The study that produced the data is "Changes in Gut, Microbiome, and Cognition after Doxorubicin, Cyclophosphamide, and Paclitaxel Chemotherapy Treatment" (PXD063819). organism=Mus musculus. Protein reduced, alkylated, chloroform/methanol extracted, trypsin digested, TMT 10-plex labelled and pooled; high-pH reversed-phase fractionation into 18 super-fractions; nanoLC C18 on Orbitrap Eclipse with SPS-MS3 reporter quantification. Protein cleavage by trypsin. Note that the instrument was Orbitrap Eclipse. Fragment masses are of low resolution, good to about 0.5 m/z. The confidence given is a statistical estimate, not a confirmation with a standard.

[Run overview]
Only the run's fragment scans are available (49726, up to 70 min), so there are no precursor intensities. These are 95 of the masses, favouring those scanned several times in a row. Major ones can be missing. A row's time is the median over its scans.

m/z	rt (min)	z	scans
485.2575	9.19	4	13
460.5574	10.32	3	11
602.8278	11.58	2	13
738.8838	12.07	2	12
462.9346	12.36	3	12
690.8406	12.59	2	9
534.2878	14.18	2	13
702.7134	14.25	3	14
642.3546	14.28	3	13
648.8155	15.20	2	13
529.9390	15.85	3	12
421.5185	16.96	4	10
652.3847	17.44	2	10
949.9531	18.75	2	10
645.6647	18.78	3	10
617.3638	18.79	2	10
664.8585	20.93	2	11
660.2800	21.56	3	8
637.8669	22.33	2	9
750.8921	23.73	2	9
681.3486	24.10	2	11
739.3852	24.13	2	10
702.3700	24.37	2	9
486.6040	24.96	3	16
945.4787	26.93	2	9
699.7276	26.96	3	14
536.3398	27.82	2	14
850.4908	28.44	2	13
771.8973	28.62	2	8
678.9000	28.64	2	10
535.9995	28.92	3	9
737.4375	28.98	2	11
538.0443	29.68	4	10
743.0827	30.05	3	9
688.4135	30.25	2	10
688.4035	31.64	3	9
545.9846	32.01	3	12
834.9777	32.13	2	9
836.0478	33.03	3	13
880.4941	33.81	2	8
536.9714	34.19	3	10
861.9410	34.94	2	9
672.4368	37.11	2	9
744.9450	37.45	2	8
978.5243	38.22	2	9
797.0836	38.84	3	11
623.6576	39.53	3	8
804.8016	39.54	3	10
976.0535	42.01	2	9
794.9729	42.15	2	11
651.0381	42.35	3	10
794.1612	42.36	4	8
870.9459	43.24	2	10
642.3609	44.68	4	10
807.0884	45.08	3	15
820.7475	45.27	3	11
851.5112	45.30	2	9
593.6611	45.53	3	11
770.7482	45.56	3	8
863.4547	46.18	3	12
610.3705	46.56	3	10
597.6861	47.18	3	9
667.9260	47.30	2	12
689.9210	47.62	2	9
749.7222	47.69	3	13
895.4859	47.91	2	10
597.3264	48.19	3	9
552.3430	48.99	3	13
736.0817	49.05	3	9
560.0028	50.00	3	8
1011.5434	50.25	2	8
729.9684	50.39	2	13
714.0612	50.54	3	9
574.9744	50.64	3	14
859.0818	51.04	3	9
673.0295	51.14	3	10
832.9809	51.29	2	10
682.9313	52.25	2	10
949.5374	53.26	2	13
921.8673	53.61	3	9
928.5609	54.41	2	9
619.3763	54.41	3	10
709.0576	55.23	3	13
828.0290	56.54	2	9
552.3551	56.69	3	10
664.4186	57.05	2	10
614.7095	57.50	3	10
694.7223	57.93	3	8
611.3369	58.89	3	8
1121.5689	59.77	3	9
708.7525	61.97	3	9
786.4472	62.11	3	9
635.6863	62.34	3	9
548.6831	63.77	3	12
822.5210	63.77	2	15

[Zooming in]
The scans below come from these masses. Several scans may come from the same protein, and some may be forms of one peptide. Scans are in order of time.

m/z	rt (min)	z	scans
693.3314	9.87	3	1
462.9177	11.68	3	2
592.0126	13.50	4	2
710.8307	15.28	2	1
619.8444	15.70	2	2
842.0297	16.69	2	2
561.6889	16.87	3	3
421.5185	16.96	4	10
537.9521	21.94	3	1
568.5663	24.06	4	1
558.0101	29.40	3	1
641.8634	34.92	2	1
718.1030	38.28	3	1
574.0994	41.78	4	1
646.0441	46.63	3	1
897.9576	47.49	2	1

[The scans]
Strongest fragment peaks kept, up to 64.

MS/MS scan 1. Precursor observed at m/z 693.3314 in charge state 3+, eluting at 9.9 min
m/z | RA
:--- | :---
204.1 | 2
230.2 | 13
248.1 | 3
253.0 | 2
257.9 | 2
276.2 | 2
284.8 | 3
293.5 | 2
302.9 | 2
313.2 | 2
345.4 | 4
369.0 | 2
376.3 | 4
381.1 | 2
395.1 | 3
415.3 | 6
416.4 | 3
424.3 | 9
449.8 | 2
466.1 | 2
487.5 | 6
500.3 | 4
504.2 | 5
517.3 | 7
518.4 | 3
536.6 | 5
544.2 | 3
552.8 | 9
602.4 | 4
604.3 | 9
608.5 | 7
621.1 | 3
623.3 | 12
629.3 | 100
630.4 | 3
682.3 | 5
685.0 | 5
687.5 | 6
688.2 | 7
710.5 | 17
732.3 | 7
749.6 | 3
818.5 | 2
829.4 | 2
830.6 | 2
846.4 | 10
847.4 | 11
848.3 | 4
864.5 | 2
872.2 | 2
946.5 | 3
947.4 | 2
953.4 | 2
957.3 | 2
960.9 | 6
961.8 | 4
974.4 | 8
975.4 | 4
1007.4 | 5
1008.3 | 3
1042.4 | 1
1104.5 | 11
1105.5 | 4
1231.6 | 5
Peaks accounted for:
- 376.3: y1
- 424.3: y5^2
- 504.2: y6^2
- 517.3: b3
- 552.8: y7^2
- 604.3: b4
- 623.3: y3
- 685.0: b10^2
- 710.5: y4
- 732.3: b5
- 846.4: b6
- 847.4: y5
- 848.3: y5 iso1
- 974.4: b7
- 975.4: b7 iso1
- 1007.4: y6
- 1008.3: y6 iso1
- 1104.5: y7
- 1105.5: y7 iso1
- 1231.6: b9
Top hit: (+229.16)-DATSQNQPC(+57.02)HSSC(+57.02)K(+229.16), firm, 99%
Protein: Proprotein convertase subtilisin/kexin type 5 (Pcsk5, Q04592)

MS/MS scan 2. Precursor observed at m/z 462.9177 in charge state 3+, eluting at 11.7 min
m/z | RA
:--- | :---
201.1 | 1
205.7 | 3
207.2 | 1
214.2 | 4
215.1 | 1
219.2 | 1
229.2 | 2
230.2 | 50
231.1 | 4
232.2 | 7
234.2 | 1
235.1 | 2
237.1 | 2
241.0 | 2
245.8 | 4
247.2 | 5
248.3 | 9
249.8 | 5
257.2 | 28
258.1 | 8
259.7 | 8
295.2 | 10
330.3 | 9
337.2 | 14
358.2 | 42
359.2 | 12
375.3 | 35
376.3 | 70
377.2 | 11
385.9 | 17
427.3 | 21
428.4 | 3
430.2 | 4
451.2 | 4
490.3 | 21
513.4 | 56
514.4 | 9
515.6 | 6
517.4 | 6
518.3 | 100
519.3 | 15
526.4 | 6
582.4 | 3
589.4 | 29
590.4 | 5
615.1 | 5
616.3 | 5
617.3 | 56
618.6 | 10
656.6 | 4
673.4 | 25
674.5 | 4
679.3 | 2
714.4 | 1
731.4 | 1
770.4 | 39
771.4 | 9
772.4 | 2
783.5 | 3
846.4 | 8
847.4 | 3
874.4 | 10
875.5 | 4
Peaks accounted for:
- 257.2: y2^2
- 330.3: a1
- 337.2: y3^2
- 376.3: y1
- 377.2: y1 iso1
- 385.9: y4^2
- 490.3: a2
- 513.4: y2
- 514.4: y2 iso1
- 518.3: b2
- 519.3: b2 iso1
- 589.4: a3
- 617.3: b3
- 673.4: y3
- 674.5: y3 iso1
- 714.4: b4
- 770.4: y4
- 771.4: y4 iso1
- 874.4: b5
- 875.5: b5 iso1
Top hit: (+229.16)-QC(+57.02)VPC(+57.02)HK(+229.16), firm, 99%
Protein: Proprotein convertase subtilisin/kexin type 5 (Pcsk5, Q04592)

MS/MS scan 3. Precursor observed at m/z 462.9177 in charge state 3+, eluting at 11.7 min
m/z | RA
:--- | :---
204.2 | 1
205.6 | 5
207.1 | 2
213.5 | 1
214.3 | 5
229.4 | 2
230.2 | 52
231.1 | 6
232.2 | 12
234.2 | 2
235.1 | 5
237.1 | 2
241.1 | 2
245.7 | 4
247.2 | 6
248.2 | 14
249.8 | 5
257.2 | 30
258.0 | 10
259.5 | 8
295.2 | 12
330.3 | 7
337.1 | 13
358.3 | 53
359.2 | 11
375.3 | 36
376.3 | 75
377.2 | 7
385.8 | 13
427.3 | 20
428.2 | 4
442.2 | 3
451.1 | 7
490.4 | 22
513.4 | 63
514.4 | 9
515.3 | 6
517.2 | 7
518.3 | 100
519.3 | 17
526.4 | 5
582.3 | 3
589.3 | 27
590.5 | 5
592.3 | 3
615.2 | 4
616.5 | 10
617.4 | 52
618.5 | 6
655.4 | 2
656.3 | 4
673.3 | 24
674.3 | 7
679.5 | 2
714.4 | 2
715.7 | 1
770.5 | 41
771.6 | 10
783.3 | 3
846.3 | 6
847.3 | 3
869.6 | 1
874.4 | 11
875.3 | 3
The same precursor as scan 2 and at about the same time. The peaks in common include scan 2's b5, y1, y2, y2^2, y3, y3^2, y4 and y4^2.
Peaks accounted for:
- 257.2: y2^2
- 330.3: a1
- 337.1: y3^2
- 376.3: y1
- 377.2: y1 iso1
- 385.8: y4^2
- 490.4: a2
- 513.4: y2
- 514.4: y2 iso1
- 518.3: b2
- 519.3: b2 iso1
- 589.3: a3
- 617.4: b3
- 618.5: b3 iso1
- 655.4: y3-18
- 673.3: y3
- 674.3: y3 iso1
- 714.4: b4
- 770.5: y4
- 771.6: y4 iso1
- 869.6: y5
- 874.4: b5
- 875.3: b5 iso1
Top hit: (+229.16)-QC(+57.02)VPC(+57.02)HK(+229.16), firm, 99%
Protein: Proprotein convertase subtilisin/kexin type 5 (Pcsk5, Q04592)

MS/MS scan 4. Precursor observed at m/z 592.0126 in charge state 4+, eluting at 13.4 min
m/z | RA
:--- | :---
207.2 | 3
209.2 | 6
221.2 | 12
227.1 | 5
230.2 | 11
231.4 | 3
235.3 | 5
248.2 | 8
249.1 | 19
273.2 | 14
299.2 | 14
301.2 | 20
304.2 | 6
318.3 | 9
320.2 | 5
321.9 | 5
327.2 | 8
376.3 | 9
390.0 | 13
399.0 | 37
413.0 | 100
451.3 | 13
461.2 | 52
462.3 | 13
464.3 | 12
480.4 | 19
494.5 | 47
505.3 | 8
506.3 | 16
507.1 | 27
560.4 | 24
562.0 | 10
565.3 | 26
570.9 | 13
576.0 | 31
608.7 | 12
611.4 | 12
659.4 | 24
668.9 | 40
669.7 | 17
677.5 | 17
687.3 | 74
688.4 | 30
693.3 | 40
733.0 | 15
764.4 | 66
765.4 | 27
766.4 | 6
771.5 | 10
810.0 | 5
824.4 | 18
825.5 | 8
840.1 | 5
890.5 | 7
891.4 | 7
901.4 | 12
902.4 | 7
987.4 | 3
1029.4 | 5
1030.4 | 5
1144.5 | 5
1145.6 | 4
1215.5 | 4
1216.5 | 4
Peaks accounted for:
- 273.2: a1
- 301.2: b1
- 304.2: y2
- 413.0: b5^2
- 451.3: y7^2
- 461.2: b2
- 462.3: b2 iso1
- 464.3: y3
- 494.5: b6^2
- 506.3: y8-18^2
- 560.4: y13^3
- 565.3: y4
- 576.0: b7^2
- 608.7: y10^2
- 611.4: b8^2
- 668.9: b9^2
- 687.3: b4
- 688.4: b4 iso1
- 693.3: y5
- 733.0: b10^2
- 764.4: y6
- 765.4: y6 iso1
- 771.5: y12^2
- 824.4: b5
- 825.5: b5 iso1
- 840.1: y13^2
- 901.4: y7
- 902.4: y7 iso1
- 987.4: b6
- 1029.4: y8
- 1144.5: y9
- 1145.6: y9 iso1
- 1215.5: y10
- 1216.5: y10 iso1
Top hit: (+229.16)-AC(+57.02)PEHYYADQHAQTC(+57.02)ER, firm, 99%
Protein: Proprotein convertase subtilisin/kexin type 5 (Pcsk5, Q04592)

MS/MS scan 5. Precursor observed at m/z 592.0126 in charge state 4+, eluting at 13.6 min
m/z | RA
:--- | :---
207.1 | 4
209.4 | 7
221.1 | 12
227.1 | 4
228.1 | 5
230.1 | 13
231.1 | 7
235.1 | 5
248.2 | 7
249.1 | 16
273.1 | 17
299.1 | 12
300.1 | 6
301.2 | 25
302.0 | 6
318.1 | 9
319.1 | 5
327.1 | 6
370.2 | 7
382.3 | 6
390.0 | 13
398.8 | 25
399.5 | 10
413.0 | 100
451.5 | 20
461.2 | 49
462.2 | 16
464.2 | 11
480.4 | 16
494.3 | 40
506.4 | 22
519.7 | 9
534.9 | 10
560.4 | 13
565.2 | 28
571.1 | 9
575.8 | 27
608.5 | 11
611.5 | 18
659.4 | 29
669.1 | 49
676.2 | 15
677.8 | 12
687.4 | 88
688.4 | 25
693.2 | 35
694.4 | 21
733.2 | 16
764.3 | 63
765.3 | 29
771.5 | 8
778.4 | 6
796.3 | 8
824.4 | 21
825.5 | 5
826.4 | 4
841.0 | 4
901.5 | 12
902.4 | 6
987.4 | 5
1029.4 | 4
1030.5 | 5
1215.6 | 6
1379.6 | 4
Same precursor as scan 4 and at about the same time. The peaks in common include that scan's y5, y6, y7, y8, y10, y10^2, y12^2 and y13^3.
Peaks accounted for:
- 273.1: a1
- 301.2: b1
- 413.0: b5^2
- 461.2: b2
- 462.2: b2 iso1
- 464.2: y3
- 494.3: b6^2
- 506.4: y8-18^2
- 534.9: b11^3
- 560.4: y13^3
- 565.2: y4
- 575.8: b7^2
- 608.5: y10^2
- 611.5: b8^2
- 659.4: a4
- 669.1: b9^2
- 676.2: y5-17
- 687.4: b4
- 688.4: b4 iso1
- 693.2: y5
- 694.4: y5 iso1
- 733.2: b10^2
- 764.3: y6
- 765.3: y6 iso1
- 771.5: y12^2
- 796.3: a5
- 824.4: b5
- 825.5: b5 iso1
- 901.5: y7
- 902.4: y7 iso1
- 987.4: b6
- 1029.4: y8
- 1215.6: y10
Top hit: (+229.16)-AC(+57.02)PEHYYADQHAQTC(+57.02)ER, firm, 99%
Protein: Proprotein convertase subtilisin/kexin type 5 (Pcsk5, Q04592)

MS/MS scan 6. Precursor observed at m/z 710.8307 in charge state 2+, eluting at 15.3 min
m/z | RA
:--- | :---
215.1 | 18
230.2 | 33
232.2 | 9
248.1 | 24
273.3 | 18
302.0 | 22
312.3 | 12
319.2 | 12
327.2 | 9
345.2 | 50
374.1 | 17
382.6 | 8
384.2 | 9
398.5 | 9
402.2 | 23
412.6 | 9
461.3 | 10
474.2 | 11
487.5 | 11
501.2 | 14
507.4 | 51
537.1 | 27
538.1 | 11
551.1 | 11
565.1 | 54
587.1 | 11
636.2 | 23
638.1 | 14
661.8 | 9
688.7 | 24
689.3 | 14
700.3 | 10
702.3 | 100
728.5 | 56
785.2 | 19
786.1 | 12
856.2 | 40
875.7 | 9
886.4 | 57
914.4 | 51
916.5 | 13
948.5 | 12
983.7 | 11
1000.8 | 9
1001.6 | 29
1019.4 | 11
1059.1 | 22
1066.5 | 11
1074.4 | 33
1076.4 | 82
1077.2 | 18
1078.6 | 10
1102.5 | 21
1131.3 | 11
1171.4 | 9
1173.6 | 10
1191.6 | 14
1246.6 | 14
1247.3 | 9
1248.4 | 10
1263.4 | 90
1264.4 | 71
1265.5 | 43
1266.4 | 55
Peaks accounted for:
- 215.1: y2-17
- 232.2: y2
- 302.0: y3-17
- 319.2: y3
- 345.2: b1
- 374.1: a2
- 384.2: b2-18
- 402.2: b2
- 507.4: y5
- 537.1: a3
- 565.1: b3
- 636.2: y6
- 700.3: a4
- 702.3: prec-18^2
- 728.5: b4
- 785.2: b5
- 786.1: b5 iso1
- 856.2: y8
- 914.4: b6
- 1019.4: y9
- 1076.4: y10
- 1102.5: b8
- 1171.4: b9-18
- 1246.6: b10
Top hit: (+229.16)-DGYYGESTSGR, firm, 99%
Protein: Proprotein convertase subtilisin/kexin type 5 (Pcsk5, Q04592)

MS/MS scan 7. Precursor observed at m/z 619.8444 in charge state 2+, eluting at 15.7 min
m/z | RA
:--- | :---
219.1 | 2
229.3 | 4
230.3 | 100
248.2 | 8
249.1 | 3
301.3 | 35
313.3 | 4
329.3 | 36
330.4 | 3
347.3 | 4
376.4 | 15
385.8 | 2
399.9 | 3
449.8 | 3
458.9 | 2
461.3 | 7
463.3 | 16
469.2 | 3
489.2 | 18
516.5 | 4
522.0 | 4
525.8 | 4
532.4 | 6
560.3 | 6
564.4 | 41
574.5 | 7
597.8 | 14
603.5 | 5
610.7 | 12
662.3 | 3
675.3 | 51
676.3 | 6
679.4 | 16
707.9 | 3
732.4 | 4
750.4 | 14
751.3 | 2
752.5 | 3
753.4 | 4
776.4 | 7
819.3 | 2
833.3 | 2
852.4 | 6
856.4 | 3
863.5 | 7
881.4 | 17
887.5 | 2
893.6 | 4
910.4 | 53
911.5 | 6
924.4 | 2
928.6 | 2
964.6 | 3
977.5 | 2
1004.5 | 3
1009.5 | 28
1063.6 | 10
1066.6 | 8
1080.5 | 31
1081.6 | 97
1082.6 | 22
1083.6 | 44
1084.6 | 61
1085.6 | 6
Peaks accounted for:
- 301.3: a1
- 329.3: b1
- 376.4: y1
- 461.3: a2
- 463.3: y2
- 489.2: b2
- 532.4: a3
- 560.3: b3
- 564.4: y3
- 610.7: prec-18^2
- 662.3: y4-17
- 675.3: b4
- 676.3: b4 iso1
- 679.4: y4
- 732.4: y5-18
- 750.4: y5
- 751.3: y5 iso1
- 776.4: b5
- 863.5: b6
- 910.4: y6
- 911.5: y6 iso1
Top hit: (+229.16)-VC(+57.02)ADTSK(+229.16), firm, 99%
Protein: Proprotein convertase subtilisin/kexin type 5 (Pcsk5, Q04592)

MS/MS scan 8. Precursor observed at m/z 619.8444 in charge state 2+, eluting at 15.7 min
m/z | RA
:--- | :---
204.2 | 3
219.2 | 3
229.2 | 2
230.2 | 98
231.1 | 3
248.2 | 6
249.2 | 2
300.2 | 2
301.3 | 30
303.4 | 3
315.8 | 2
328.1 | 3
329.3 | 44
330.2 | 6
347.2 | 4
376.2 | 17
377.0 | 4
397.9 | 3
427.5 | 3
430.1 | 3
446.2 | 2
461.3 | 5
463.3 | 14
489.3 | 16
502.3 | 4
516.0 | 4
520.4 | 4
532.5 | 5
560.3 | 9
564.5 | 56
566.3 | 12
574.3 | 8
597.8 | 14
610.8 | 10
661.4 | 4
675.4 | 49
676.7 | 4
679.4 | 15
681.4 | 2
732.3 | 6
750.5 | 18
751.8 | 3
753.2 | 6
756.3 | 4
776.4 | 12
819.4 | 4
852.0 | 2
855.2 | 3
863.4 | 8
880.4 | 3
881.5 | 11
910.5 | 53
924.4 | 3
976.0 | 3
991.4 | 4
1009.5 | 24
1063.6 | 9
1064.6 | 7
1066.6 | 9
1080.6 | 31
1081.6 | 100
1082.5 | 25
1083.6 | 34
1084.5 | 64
The same precursor as scan 7 and at about the same time. Recurring here: scan 7's b5, b6, y1, y2, y3, y4, y5 and y6.
Peaks accounted for:
- 301.3: a1
- 329.3: b1
- 376.2: y1
- 461.3: a2
- 463.3: y2
- 489.3: b2
- 532.5: a3
- 560.3: b3
- 564.5: y3
- 610.8: prec-18^2
- 661.4: y4-18
- 675.4: b4
- 679.4: y4
- 750.5: y5
- 776.4: b5
- 863.4: b6
- 910.5: y6
Top hit: (+229.16)-VC(+57.02)ADTSK(+229.16), firm, 99%
Protein: Proprotein convertase subtilisin/kexin type 5 (Pcsk5, Q04592)

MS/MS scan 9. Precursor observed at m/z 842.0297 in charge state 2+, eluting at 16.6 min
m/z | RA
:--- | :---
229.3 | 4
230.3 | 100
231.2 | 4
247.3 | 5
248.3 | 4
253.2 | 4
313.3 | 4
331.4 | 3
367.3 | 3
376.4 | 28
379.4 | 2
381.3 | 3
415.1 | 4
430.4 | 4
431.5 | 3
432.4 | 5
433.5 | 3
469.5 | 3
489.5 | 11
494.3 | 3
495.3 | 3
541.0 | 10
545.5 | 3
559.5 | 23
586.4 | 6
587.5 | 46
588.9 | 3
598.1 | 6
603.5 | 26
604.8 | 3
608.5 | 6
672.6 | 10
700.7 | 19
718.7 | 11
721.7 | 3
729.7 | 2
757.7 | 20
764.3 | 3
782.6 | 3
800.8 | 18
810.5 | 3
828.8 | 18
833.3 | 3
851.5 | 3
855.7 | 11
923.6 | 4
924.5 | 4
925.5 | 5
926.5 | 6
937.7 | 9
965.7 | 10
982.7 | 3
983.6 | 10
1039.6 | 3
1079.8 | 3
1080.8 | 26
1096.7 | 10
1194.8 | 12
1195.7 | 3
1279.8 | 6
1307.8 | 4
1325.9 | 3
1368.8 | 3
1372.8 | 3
Peaks accounted for:
- 376.4: y1
- 489.5: y2
- 541.0: b6^2
- 559.5: a1
- 586.4: y3-17
- 587.5: b1
- 603.5: y3
- 672.6: a2
- 700.7: b2
- 718.7: y4
- 729.7: a3
- 757.7: b3
- 828.8: b4
- 833.3: prec-18^2
- 855.7: y5
- 926.5: y6
- 937.7: a5
- 965.7: b5
- 983.6: y7
- 1079.8: y8-17
- 1080.8: b6
- 1096.7: y8
- 1194.8: b7
- 1195.7: b7 iso1
- 1307.8: b8
Top hit: (+229.16)-K(+229.16)LGAHDNLK(+229.16), firm, 99%
Protein: Fatty acid-binding protein, intestinal (Fabp2, P55050)

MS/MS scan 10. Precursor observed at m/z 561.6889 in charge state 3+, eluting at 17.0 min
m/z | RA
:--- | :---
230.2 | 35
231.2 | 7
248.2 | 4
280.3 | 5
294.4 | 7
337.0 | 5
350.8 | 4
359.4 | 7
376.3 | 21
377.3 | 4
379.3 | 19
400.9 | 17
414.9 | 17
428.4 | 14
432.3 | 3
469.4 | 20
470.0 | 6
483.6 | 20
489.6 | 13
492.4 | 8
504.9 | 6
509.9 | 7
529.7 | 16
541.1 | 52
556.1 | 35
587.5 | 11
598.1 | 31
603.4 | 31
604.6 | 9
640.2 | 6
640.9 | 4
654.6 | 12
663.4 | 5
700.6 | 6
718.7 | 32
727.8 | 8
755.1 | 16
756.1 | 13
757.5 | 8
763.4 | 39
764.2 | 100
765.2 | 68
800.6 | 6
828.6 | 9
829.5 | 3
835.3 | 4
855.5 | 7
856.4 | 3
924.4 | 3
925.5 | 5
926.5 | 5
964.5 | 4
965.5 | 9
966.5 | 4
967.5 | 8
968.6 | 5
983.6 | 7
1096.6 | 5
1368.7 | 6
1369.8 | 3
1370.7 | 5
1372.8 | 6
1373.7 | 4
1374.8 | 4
The same neutral mass as scan 9, at another charge and at about the same time. Recurring here: scan 9's b6^2, y1, y2, y3, y4, y5, y7 and y8.
Peaks accounted for:
- 294.4: b1^2
- 376.3: y1
- 377.3: y1 iso1
- 379.3: b3^2
- 414.9: b4^2
- 428.4: y5^2
- 483.6: b5^2
- 489.6: y2
- 492.4: y7^2
- 541.1: b6^2
- 556.1: prec-18^3
- 587.5: b1
- 598.1: b7^2
- 603.4: y3
- 604.6: y3 iso1
- 654.6: b8^2
- 700.6: b2
- 718.7: y4
- 757.5: b3
- 828.6: b4
- 829.5: b4 iso1
- 855.5: y5
- 856.4: y5 iso1
- 965.5: b5 or y7-18
- 983.6: y7
- 1096.6: y8
Top hit: (+229.16)-K(+229.16)LGAHDNLK(+229.16), firm, 99%
Protein: Fatty acid-binding protein, intestinal (Fabp2, P55050)

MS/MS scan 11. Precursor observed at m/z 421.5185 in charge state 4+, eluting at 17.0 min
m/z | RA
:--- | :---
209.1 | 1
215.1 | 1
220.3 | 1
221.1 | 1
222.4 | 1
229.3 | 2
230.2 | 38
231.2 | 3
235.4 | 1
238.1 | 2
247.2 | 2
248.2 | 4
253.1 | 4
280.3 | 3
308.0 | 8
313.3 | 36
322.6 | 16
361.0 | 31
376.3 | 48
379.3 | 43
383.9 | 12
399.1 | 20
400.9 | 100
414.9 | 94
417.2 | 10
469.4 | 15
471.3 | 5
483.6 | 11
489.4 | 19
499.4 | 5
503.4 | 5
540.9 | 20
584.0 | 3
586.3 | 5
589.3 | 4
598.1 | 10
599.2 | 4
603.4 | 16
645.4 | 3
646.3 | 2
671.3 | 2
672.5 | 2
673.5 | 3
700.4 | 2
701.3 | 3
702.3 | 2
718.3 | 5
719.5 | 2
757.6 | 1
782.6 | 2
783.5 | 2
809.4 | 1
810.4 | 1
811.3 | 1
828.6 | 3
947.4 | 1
The same neutral mass as scan 10, in a different charge state and at about the same time. Recurring here: scan 10's b4^2, b5^2, b6^2, b7^2, y1, y2, y3 and y4.
Peaks accounted for:
- 322.6: b5^3 or y7-18^3
- 361.0: b6^3
- 376.3: y1
- 379.3: b3^2
- 399.1: b7^3
- 414.9: b4^2
- 417.2: prec-18^4
- 471.3: y2-18
- 483.6: b5^2
- 489.4: y2
- 540.9: b6^2
- 586.3: y3-17
- 598.1: b7^2
- 603.4: y3
- 645.4: b8-18^2
- 672.5: a2
- 718.3: y4
- 719.5: y4 iso1
- 828.6: b4
Top hit: (+229.16)-K(+229.16)LGAHDNLK(+229.16), firm, 99%
Protein: Fatty acid-binding protein, intestinal (Fabp2, P55050)

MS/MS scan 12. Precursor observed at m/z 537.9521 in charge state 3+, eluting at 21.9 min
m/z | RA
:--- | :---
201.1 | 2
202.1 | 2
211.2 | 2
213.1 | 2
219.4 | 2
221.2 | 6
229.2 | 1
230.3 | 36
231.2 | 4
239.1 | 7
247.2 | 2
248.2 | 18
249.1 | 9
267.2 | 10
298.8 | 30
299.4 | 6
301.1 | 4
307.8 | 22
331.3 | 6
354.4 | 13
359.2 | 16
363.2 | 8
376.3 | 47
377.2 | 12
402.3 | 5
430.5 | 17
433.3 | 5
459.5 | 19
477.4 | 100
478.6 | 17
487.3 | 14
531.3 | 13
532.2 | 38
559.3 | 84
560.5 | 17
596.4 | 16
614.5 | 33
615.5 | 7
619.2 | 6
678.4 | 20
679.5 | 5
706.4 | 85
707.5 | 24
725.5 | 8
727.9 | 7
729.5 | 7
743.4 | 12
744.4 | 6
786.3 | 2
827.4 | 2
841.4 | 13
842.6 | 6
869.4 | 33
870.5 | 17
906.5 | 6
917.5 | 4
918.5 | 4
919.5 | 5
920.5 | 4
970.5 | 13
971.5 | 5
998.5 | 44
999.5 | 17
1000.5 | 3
Peaks accounted for:
- 239.1: y2^2
- 307.8: y3^2
- 331.3: a1
- 359.2: b1
- 363.2: y4-18^2
- 376.3: y1
- 377.2: y1 iso1
- 402.3: a2
- 477.4: y2
- 478.6: y2 iso1
- 531.3: a3
- 532.2: prec-18^3
- 559.3: b3
- 560.5: b3 iso1
- 596.4: y3-18
- 614.5: y3
- 615.5: y3 iso1
- 706.4: b4
- 707.5: b4 iso1
- 725.5: y4-18
- 743.4: y4
- 744.4: y4 iso1
- 869.4: b5
- 870.5: b5 iso1
- 906.5: y5
- 998.5: b6
- 999.5: b6 iso1
Top hit: (+229.16)-EAEFYEHTK(+229.16), firm, 99%
Protein: Proprotein convertase subtilisin/kexin type 5 (Pcsk5, Q04592)

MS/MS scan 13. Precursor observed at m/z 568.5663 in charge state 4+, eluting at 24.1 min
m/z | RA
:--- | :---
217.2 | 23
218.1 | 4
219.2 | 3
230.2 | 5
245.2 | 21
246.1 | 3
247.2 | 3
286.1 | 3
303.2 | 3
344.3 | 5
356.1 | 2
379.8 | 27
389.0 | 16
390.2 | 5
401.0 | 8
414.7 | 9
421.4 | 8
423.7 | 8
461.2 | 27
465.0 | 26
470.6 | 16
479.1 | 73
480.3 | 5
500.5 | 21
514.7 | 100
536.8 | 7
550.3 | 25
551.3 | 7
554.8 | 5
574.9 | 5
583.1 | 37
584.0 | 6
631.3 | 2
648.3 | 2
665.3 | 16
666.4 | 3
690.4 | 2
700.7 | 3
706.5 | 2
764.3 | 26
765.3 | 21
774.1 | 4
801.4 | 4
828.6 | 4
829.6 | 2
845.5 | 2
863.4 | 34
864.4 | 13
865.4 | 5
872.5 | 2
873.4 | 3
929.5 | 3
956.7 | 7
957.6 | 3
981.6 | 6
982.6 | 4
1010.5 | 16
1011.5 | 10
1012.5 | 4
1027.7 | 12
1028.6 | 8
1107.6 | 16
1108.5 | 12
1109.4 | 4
Peaks accounted for:
- 303.2: y2
- 414.7: b4^2
- 421.4: b8^3
- 470.6: b9^3
- 479.1: b5^2
- 514.7: b6^2
- 550.3: y4
- 551.3: y4 iso1
- 583.1: b7^2
- 648.3: y5-17
- 665.3: y5
- 666.4: y5 iso1
- 764.3: y6
- 828.6: b4
- 829.6: b4 iso1
- 845.5: y7-18
- 863.4: y7
- 864.4: y7 iso1
- 956.7: b5
- 957.6: b5 iso1
- 1010.5: y8
- 1011.5: y8 iso1
- 1027.7: b6
- 1028.6: b6 iso1
- 1107.6: y9
- 1108.5: y9 iso1
Top hit: (+229.16)-K(+229.16)LGAQAHPFVVDC(+57.02)SQR, firm, 99%
Protein: Estradiol 17-beta-dehydrogenase 11 (Hsd17b11, Q9EQ06)

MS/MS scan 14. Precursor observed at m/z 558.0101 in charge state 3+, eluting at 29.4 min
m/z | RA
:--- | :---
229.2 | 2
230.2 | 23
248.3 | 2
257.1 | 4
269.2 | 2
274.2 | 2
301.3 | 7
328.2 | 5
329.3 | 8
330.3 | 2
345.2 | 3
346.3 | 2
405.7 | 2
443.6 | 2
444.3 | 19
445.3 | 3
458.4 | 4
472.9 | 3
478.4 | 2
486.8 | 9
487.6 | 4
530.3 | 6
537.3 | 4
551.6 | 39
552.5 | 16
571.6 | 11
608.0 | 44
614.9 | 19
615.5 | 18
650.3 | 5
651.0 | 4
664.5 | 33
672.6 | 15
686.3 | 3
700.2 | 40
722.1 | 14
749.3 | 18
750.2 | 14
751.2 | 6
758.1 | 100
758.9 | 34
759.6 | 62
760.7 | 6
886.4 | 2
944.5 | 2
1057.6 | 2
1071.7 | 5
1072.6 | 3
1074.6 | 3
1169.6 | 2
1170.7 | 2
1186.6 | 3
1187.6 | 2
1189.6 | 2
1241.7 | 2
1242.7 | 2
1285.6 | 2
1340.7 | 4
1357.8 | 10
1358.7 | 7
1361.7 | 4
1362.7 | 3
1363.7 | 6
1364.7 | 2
Peaks accounted for:
- 257.1: y2-17
- 274.2: y2
- 301.3: a1
- 328.2: y3-17
- 329.3: b1
- 345.2: y3
- 444.3: b2
- 445.3: b2 iso1
- 458.4: y4
- 486.8: b5^2
- 530.3: a3
- 551.6: b6^2
- 571.6: y5
- 608.0: b7^2
- 614.9: y9^2
- 664.5: b8^2
- 672.6: y10^2
- 700.2: b9^2
- 749.3: b10^2
Top hit: (+229.16)-VDNGK(+229.16)ELIAVR, firm, 99%
Protein: Fatty acid-binding protein, intestinal (Fabp2, P55050)

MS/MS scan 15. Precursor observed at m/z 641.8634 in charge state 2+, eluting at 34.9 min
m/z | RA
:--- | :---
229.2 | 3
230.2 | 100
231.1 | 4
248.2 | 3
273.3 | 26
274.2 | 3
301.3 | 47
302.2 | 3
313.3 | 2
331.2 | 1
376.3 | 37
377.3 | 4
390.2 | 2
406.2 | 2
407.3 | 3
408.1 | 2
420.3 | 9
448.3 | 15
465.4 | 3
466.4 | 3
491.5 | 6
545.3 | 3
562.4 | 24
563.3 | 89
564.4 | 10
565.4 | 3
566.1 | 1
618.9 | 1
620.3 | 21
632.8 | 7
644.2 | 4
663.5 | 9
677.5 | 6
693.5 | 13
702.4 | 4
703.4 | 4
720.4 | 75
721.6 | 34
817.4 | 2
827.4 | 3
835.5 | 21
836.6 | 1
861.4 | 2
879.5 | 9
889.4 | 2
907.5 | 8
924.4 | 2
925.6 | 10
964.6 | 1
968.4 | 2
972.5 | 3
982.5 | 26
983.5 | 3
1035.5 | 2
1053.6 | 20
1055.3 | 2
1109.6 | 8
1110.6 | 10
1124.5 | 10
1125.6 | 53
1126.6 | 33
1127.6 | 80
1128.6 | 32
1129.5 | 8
Peaks accounted for:
- 273.3: a1
- 301.3: b1
- 376.3: y1
- 377.3: y1 iso1
- 420.3: a2
- 448.3: b2
- 545.3: b3-18
- 562.4: y2
- 563.3: b3
- 564.4: b3 iso1
- 620.3: b4
- 632.8: prec-18^2
- 663.5: y3
- 693.5: a5
- 702.4: y4-18
- 720.4: y4
- 721.6: y4 iso1
- 835.5: y5
- 836.6: y5 iso1
- 879.5: a6
- 889.4: b6-18
- 907.5: b6
- 964.6: y6-18
- 982.5: y6
- 983.5: y6 iso1
Top hit: (+229.16)-AFDGTWK(+229.16), firm, 99%
Protein: Fatty acid-binding protein, intestinal (Fabp2, P55050)

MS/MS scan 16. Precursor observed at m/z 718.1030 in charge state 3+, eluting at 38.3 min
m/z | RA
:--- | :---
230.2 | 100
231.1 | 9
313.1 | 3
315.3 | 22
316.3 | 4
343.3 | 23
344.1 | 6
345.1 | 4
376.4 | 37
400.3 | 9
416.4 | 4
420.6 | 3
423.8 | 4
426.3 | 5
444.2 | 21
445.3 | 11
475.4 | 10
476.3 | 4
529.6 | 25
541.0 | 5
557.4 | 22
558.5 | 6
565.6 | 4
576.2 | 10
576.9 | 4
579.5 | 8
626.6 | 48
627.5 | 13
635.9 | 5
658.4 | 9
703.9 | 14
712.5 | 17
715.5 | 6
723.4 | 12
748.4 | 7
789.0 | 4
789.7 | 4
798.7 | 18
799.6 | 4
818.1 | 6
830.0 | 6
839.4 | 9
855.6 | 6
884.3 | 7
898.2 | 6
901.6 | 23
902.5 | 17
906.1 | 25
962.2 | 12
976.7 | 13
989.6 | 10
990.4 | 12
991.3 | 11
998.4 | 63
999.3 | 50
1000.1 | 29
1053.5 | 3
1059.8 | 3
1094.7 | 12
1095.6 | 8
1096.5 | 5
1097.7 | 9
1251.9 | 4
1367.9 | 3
Peaks accounted for:
- 315.3: a1
- 343.3: b1
- 376.4: y1
- 416.4: a2
- 426.3: b2-18
- 444.2: b2
- 475.4: y2
- 541.0: y5^2
- 557.4: b3
- 558.5: b3 iso1
- 626.6: y7^2
- 658.4: b4
- 712.5: prec-18^3
- 715.5: b9^2
- 723.4: y4
- 789.0: b10^2
- 798.7: y10^2
- 839.4: b11^2
- 901.6: b6
- 902.5: b6 iso1
- 1251.9: y7
Top hit: (+229.16)-LTITQDGNK(+229.16)FTVK(+229.16), firm, 99%
Protein: Fatty acid-binding protein, intestinal (Fabp2, P55050)

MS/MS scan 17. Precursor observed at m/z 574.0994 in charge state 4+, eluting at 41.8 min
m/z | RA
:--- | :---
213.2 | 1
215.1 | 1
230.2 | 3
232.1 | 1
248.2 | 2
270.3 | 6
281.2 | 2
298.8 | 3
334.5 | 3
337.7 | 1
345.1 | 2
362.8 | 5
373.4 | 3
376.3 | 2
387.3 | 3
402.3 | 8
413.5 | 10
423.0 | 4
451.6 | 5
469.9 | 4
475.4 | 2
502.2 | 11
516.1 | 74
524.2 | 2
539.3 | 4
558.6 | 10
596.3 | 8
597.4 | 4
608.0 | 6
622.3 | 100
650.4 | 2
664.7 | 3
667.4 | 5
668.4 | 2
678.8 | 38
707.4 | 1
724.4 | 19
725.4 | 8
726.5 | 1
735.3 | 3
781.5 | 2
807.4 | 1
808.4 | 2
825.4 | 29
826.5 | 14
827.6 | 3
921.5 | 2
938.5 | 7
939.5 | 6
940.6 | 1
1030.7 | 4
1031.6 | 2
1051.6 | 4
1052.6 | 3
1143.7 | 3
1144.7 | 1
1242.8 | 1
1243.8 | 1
Peaks accounted for:
- 298.8: y6^2
- 362.8: y8^2
- 387.3: b3^2
- 402.3: y4
- 413.5: y9^2
- 423.0: b4^2
- 469.9: y10^2
- 516.1: b6^2
- 539.3: y5
- 596.3: y6
- 597.4: y6 iso1
- 622.3: b8^2
- 667.4: y7
- 668.4: y7 iso1
- 678.8: b9^2
- 724.4: y8
- 735.3: b10^2
- 808.4: y9-17
- 825.4: y9
- 826.5: y9 iso1
- 938.5: y10
- 1030.7: b6
- 1051.6: y11
- 1052.6: y11 iso1
- 1143.7: b7
- 1144.7: b7 iso1
- 1242.8: b8
Top hit: (+229.16)-K(+229.16)SVAGEIVLITGAGHGIGR, firm, 99%
Protein: Estradiol 17-beta-dehydrogenase 11 (Hsd17b11, Q9EQ06)

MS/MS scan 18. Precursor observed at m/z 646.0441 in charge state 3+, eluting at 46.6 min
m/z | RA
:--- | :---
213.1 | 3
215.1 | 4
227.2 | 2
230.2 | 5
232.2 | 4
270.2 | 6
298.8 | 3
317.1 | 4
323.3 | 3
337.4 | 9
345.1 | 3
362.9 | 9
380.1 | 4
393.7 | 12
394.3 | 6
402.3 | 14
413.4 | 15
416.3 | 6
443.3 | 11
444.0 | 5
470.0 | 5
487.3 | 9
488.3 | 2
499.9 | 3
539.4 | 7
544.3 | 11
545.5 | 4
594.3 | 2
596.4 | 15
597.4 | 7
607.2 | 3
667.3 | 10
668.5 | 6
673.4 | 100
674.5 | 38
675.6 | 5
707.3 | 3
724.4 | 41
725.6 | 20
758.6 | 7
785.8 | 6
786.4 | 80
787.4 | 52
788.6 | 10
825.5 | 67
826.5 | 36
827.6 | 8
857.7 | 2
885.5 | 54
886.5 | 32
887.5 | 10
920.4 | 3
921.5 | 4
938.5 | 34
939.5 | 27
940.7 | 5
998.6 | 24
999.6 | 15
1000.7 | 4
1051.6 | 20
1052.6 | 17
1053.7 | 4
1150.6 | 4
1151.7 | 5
Compared with scan 17, this peptide measures about 357.26 Da lighter. Recurring here: that scan's y7, y8, y8^2, y9, y9^2, y10, y10^2 and y11. Shifted by that mass, divided by the ion's charge: scan 17's b6 to 673.4 (b5 here), b6^2 to 337.4 (b5^2 here), b7 to 786.4 (b6 here), b8 to 885.5 (b7 here), b8^2 to 443.3 (b7^2 here).
Peaks accounted for:
- 215.1: y2-17
- 232.2: y2
- 298.8: y6^2
- 317.1: b1
- 337.4: b5^2
- 345.1: y3
- 362.9: y8^2
- 402.3: y4
- 413.4: y9^2
- 416.3: b2
- 443.3: b7^2
- 470.0: y10^2
- 487.3: b3
- 488.3: b3 iso1
- 539.4: y5
- 544.3: b4
- 545.5: b4 iso1
- 596.4: y6
- 597.4: y6 iso1
- 667.3: y7
- 668.5: y7 iso1
- 673.4: b5
- 674.5: b5 iso1
- 707.3: y8-17
- 724.4: y8
- 786.4: b6
- 787.4: b6 iso1
- 825.5: y9
- 826.5: y9 iso1
- 885.5: b7
- 886.5: b7 iso1
- 921.5: y10-17
- 938.5: y10
- 998.6: b8
- 999.6: b8 iso1
- 1051.6: y11
- 1150.6: y12
Top hit: (+229.16)-SVAGEIVLITGAGHGIGR, firm, 99%
Protein: Estradiol 17-beta-dehydrogenase 11 (Hsd17b11, Q9EQ06)

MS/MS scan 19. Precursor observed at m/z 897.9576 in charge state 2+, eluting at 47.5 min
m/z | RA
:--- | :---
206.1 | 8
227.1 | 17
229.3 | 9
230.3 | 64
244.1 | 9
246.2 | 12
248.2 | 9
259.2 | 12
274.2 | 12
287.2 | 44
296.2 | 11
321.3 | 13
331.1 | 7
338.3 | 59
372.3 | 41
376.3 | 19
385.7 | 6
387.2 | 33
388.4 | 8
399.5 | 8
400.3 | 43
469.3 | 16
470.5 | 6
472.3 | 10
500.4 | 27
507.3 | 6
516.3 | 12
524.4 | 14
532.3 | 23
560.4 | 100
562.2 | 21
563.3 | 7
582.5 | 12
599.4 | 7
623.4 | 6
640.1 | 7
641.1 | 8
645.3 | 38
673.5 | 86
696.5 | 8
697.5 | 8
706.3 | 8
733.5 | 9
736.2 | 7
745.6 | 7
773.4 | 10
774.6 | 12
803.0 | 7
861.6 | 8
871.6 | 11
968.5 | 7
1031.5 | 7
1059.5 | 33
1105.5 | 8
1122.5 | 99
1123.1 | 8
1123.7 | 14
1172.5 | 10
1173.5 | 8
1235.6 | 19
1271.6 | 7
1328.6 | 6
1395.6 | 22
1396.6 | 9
Peaks accounted for:
- 259.2: a1
- 287.2: b1
- 321.3: y2-17
- 338.3: y2
- 372.3: a2
- 400.3: b2
- 507.3: y4-17
- 524.4: y4
- 532.3: a3
- 560.4: b3
- 562.2: y9^2
- 623.4: y5
- 673.5: b4
- 871.6: a6
- 1031.5: a7
- 1059.5: b7
- 1105.5: y9-17
- 1122.5: y9
- 1172.5: b8
- 1173.5: b8 iso1
- 1235.6: y10
- 1271.6: b9
- 1328.6: b10
- 1395.6: y11
- 1396.6: y11 iso1
Top hit: (+229.16)-GIC(+57.02)IPEC(+57.02)IVGEYR, firm, 99%
Protein: Proprotein convertase subtilisin/kexin type 5 (Pcsk5, Q04592)

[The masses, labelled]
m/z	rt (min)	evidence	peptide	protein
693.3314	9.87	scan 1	(+229.16)-DATSQNQPC(+57.02)HSSC(+57.02)K(+229.16)	Pcsk5
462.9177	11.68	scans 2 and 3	(+229.16)-QC(+57.02)VPC(+57.02)HK(+229.16)	Pcsk5
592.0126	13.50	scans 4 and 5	(+229.16)-AC(+57.02)PEHYYADQHAQTC(+57.02)ER	Pcsk5
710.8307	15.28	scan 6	(+229.16)-DGYYGESTSGR	Pcsk5
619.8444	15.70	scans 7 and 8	(+229.16)-VC(+57.02)ADTSK(+229.16)	Pcsk5
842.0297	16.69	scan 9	(+229.16)-K(+229.16)LGAHDNLK(+229.16)	Fabp2
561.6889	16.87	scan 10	(+229.16)-K(+229.16)LGAHDNLK(+229.16)	Fabp2
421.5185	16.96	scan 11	(+229.16)-K(+229.16)LGAHDNLK(+229.16)	Fabp2
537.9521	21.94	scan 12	(+229.16)-EAEFYEHTK(+229.16)	Pcsk5
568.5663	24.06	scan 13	(+229.16)-K(+229.16)LGAQAHPFVVDC(+57.02)SQR	Hsd17b11
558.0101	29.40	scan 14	(+229.16)-VDNGK(+229.16)ELIAVR	Fabp2
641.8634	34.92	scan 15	(+229.16)-AFDGTWK(+229.16)	Fabp2
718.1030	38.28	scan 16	(+229.16)-LTITQDGNK(+229.16)FTVK(+229.16)	Fabp2
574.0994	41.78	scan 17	(+229.16)-K(+229.16)SVAGEIVLITGAGHGIGR	Hsd17b11
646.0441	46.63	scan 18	(+229.16)-SVAGEIVLITGAGHGIGR	Hsd17b11
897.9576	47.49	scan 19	(+229.16)-GIC(+57.02)IPEC(+57.02)IVGEYR	Pcsk5

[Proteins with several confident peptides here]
- Scans 1, 2, 3, 4, 5, 6, 7, 8, 12 and 19: 7 peptides of Proprotein convertase subtilisin/kexin type 5 (Pcsk5, Q04592). These scans cover residues 1204-1217, 1394-1400, 1415-1421, 1581-1591, 1629-1645, 1673-1685 and 1759-1767 of its 1877 residues.
- Scans 9, 10, 11, 14, 15 and 16: 4 peptides of Fatty acid-binding protein, intestinal (Fabp2, P55050). These scans cover residues 2-8, 30-51 and 97-107 of its 132 residues.
- Scans 13, 17 and 18: 3 peptides of Estradiol 17-beta-dehydrogenase 11 (Hsd17b11, Q9EQ06). These scans cover residues 32-50 and 82-97 of its 298 residues.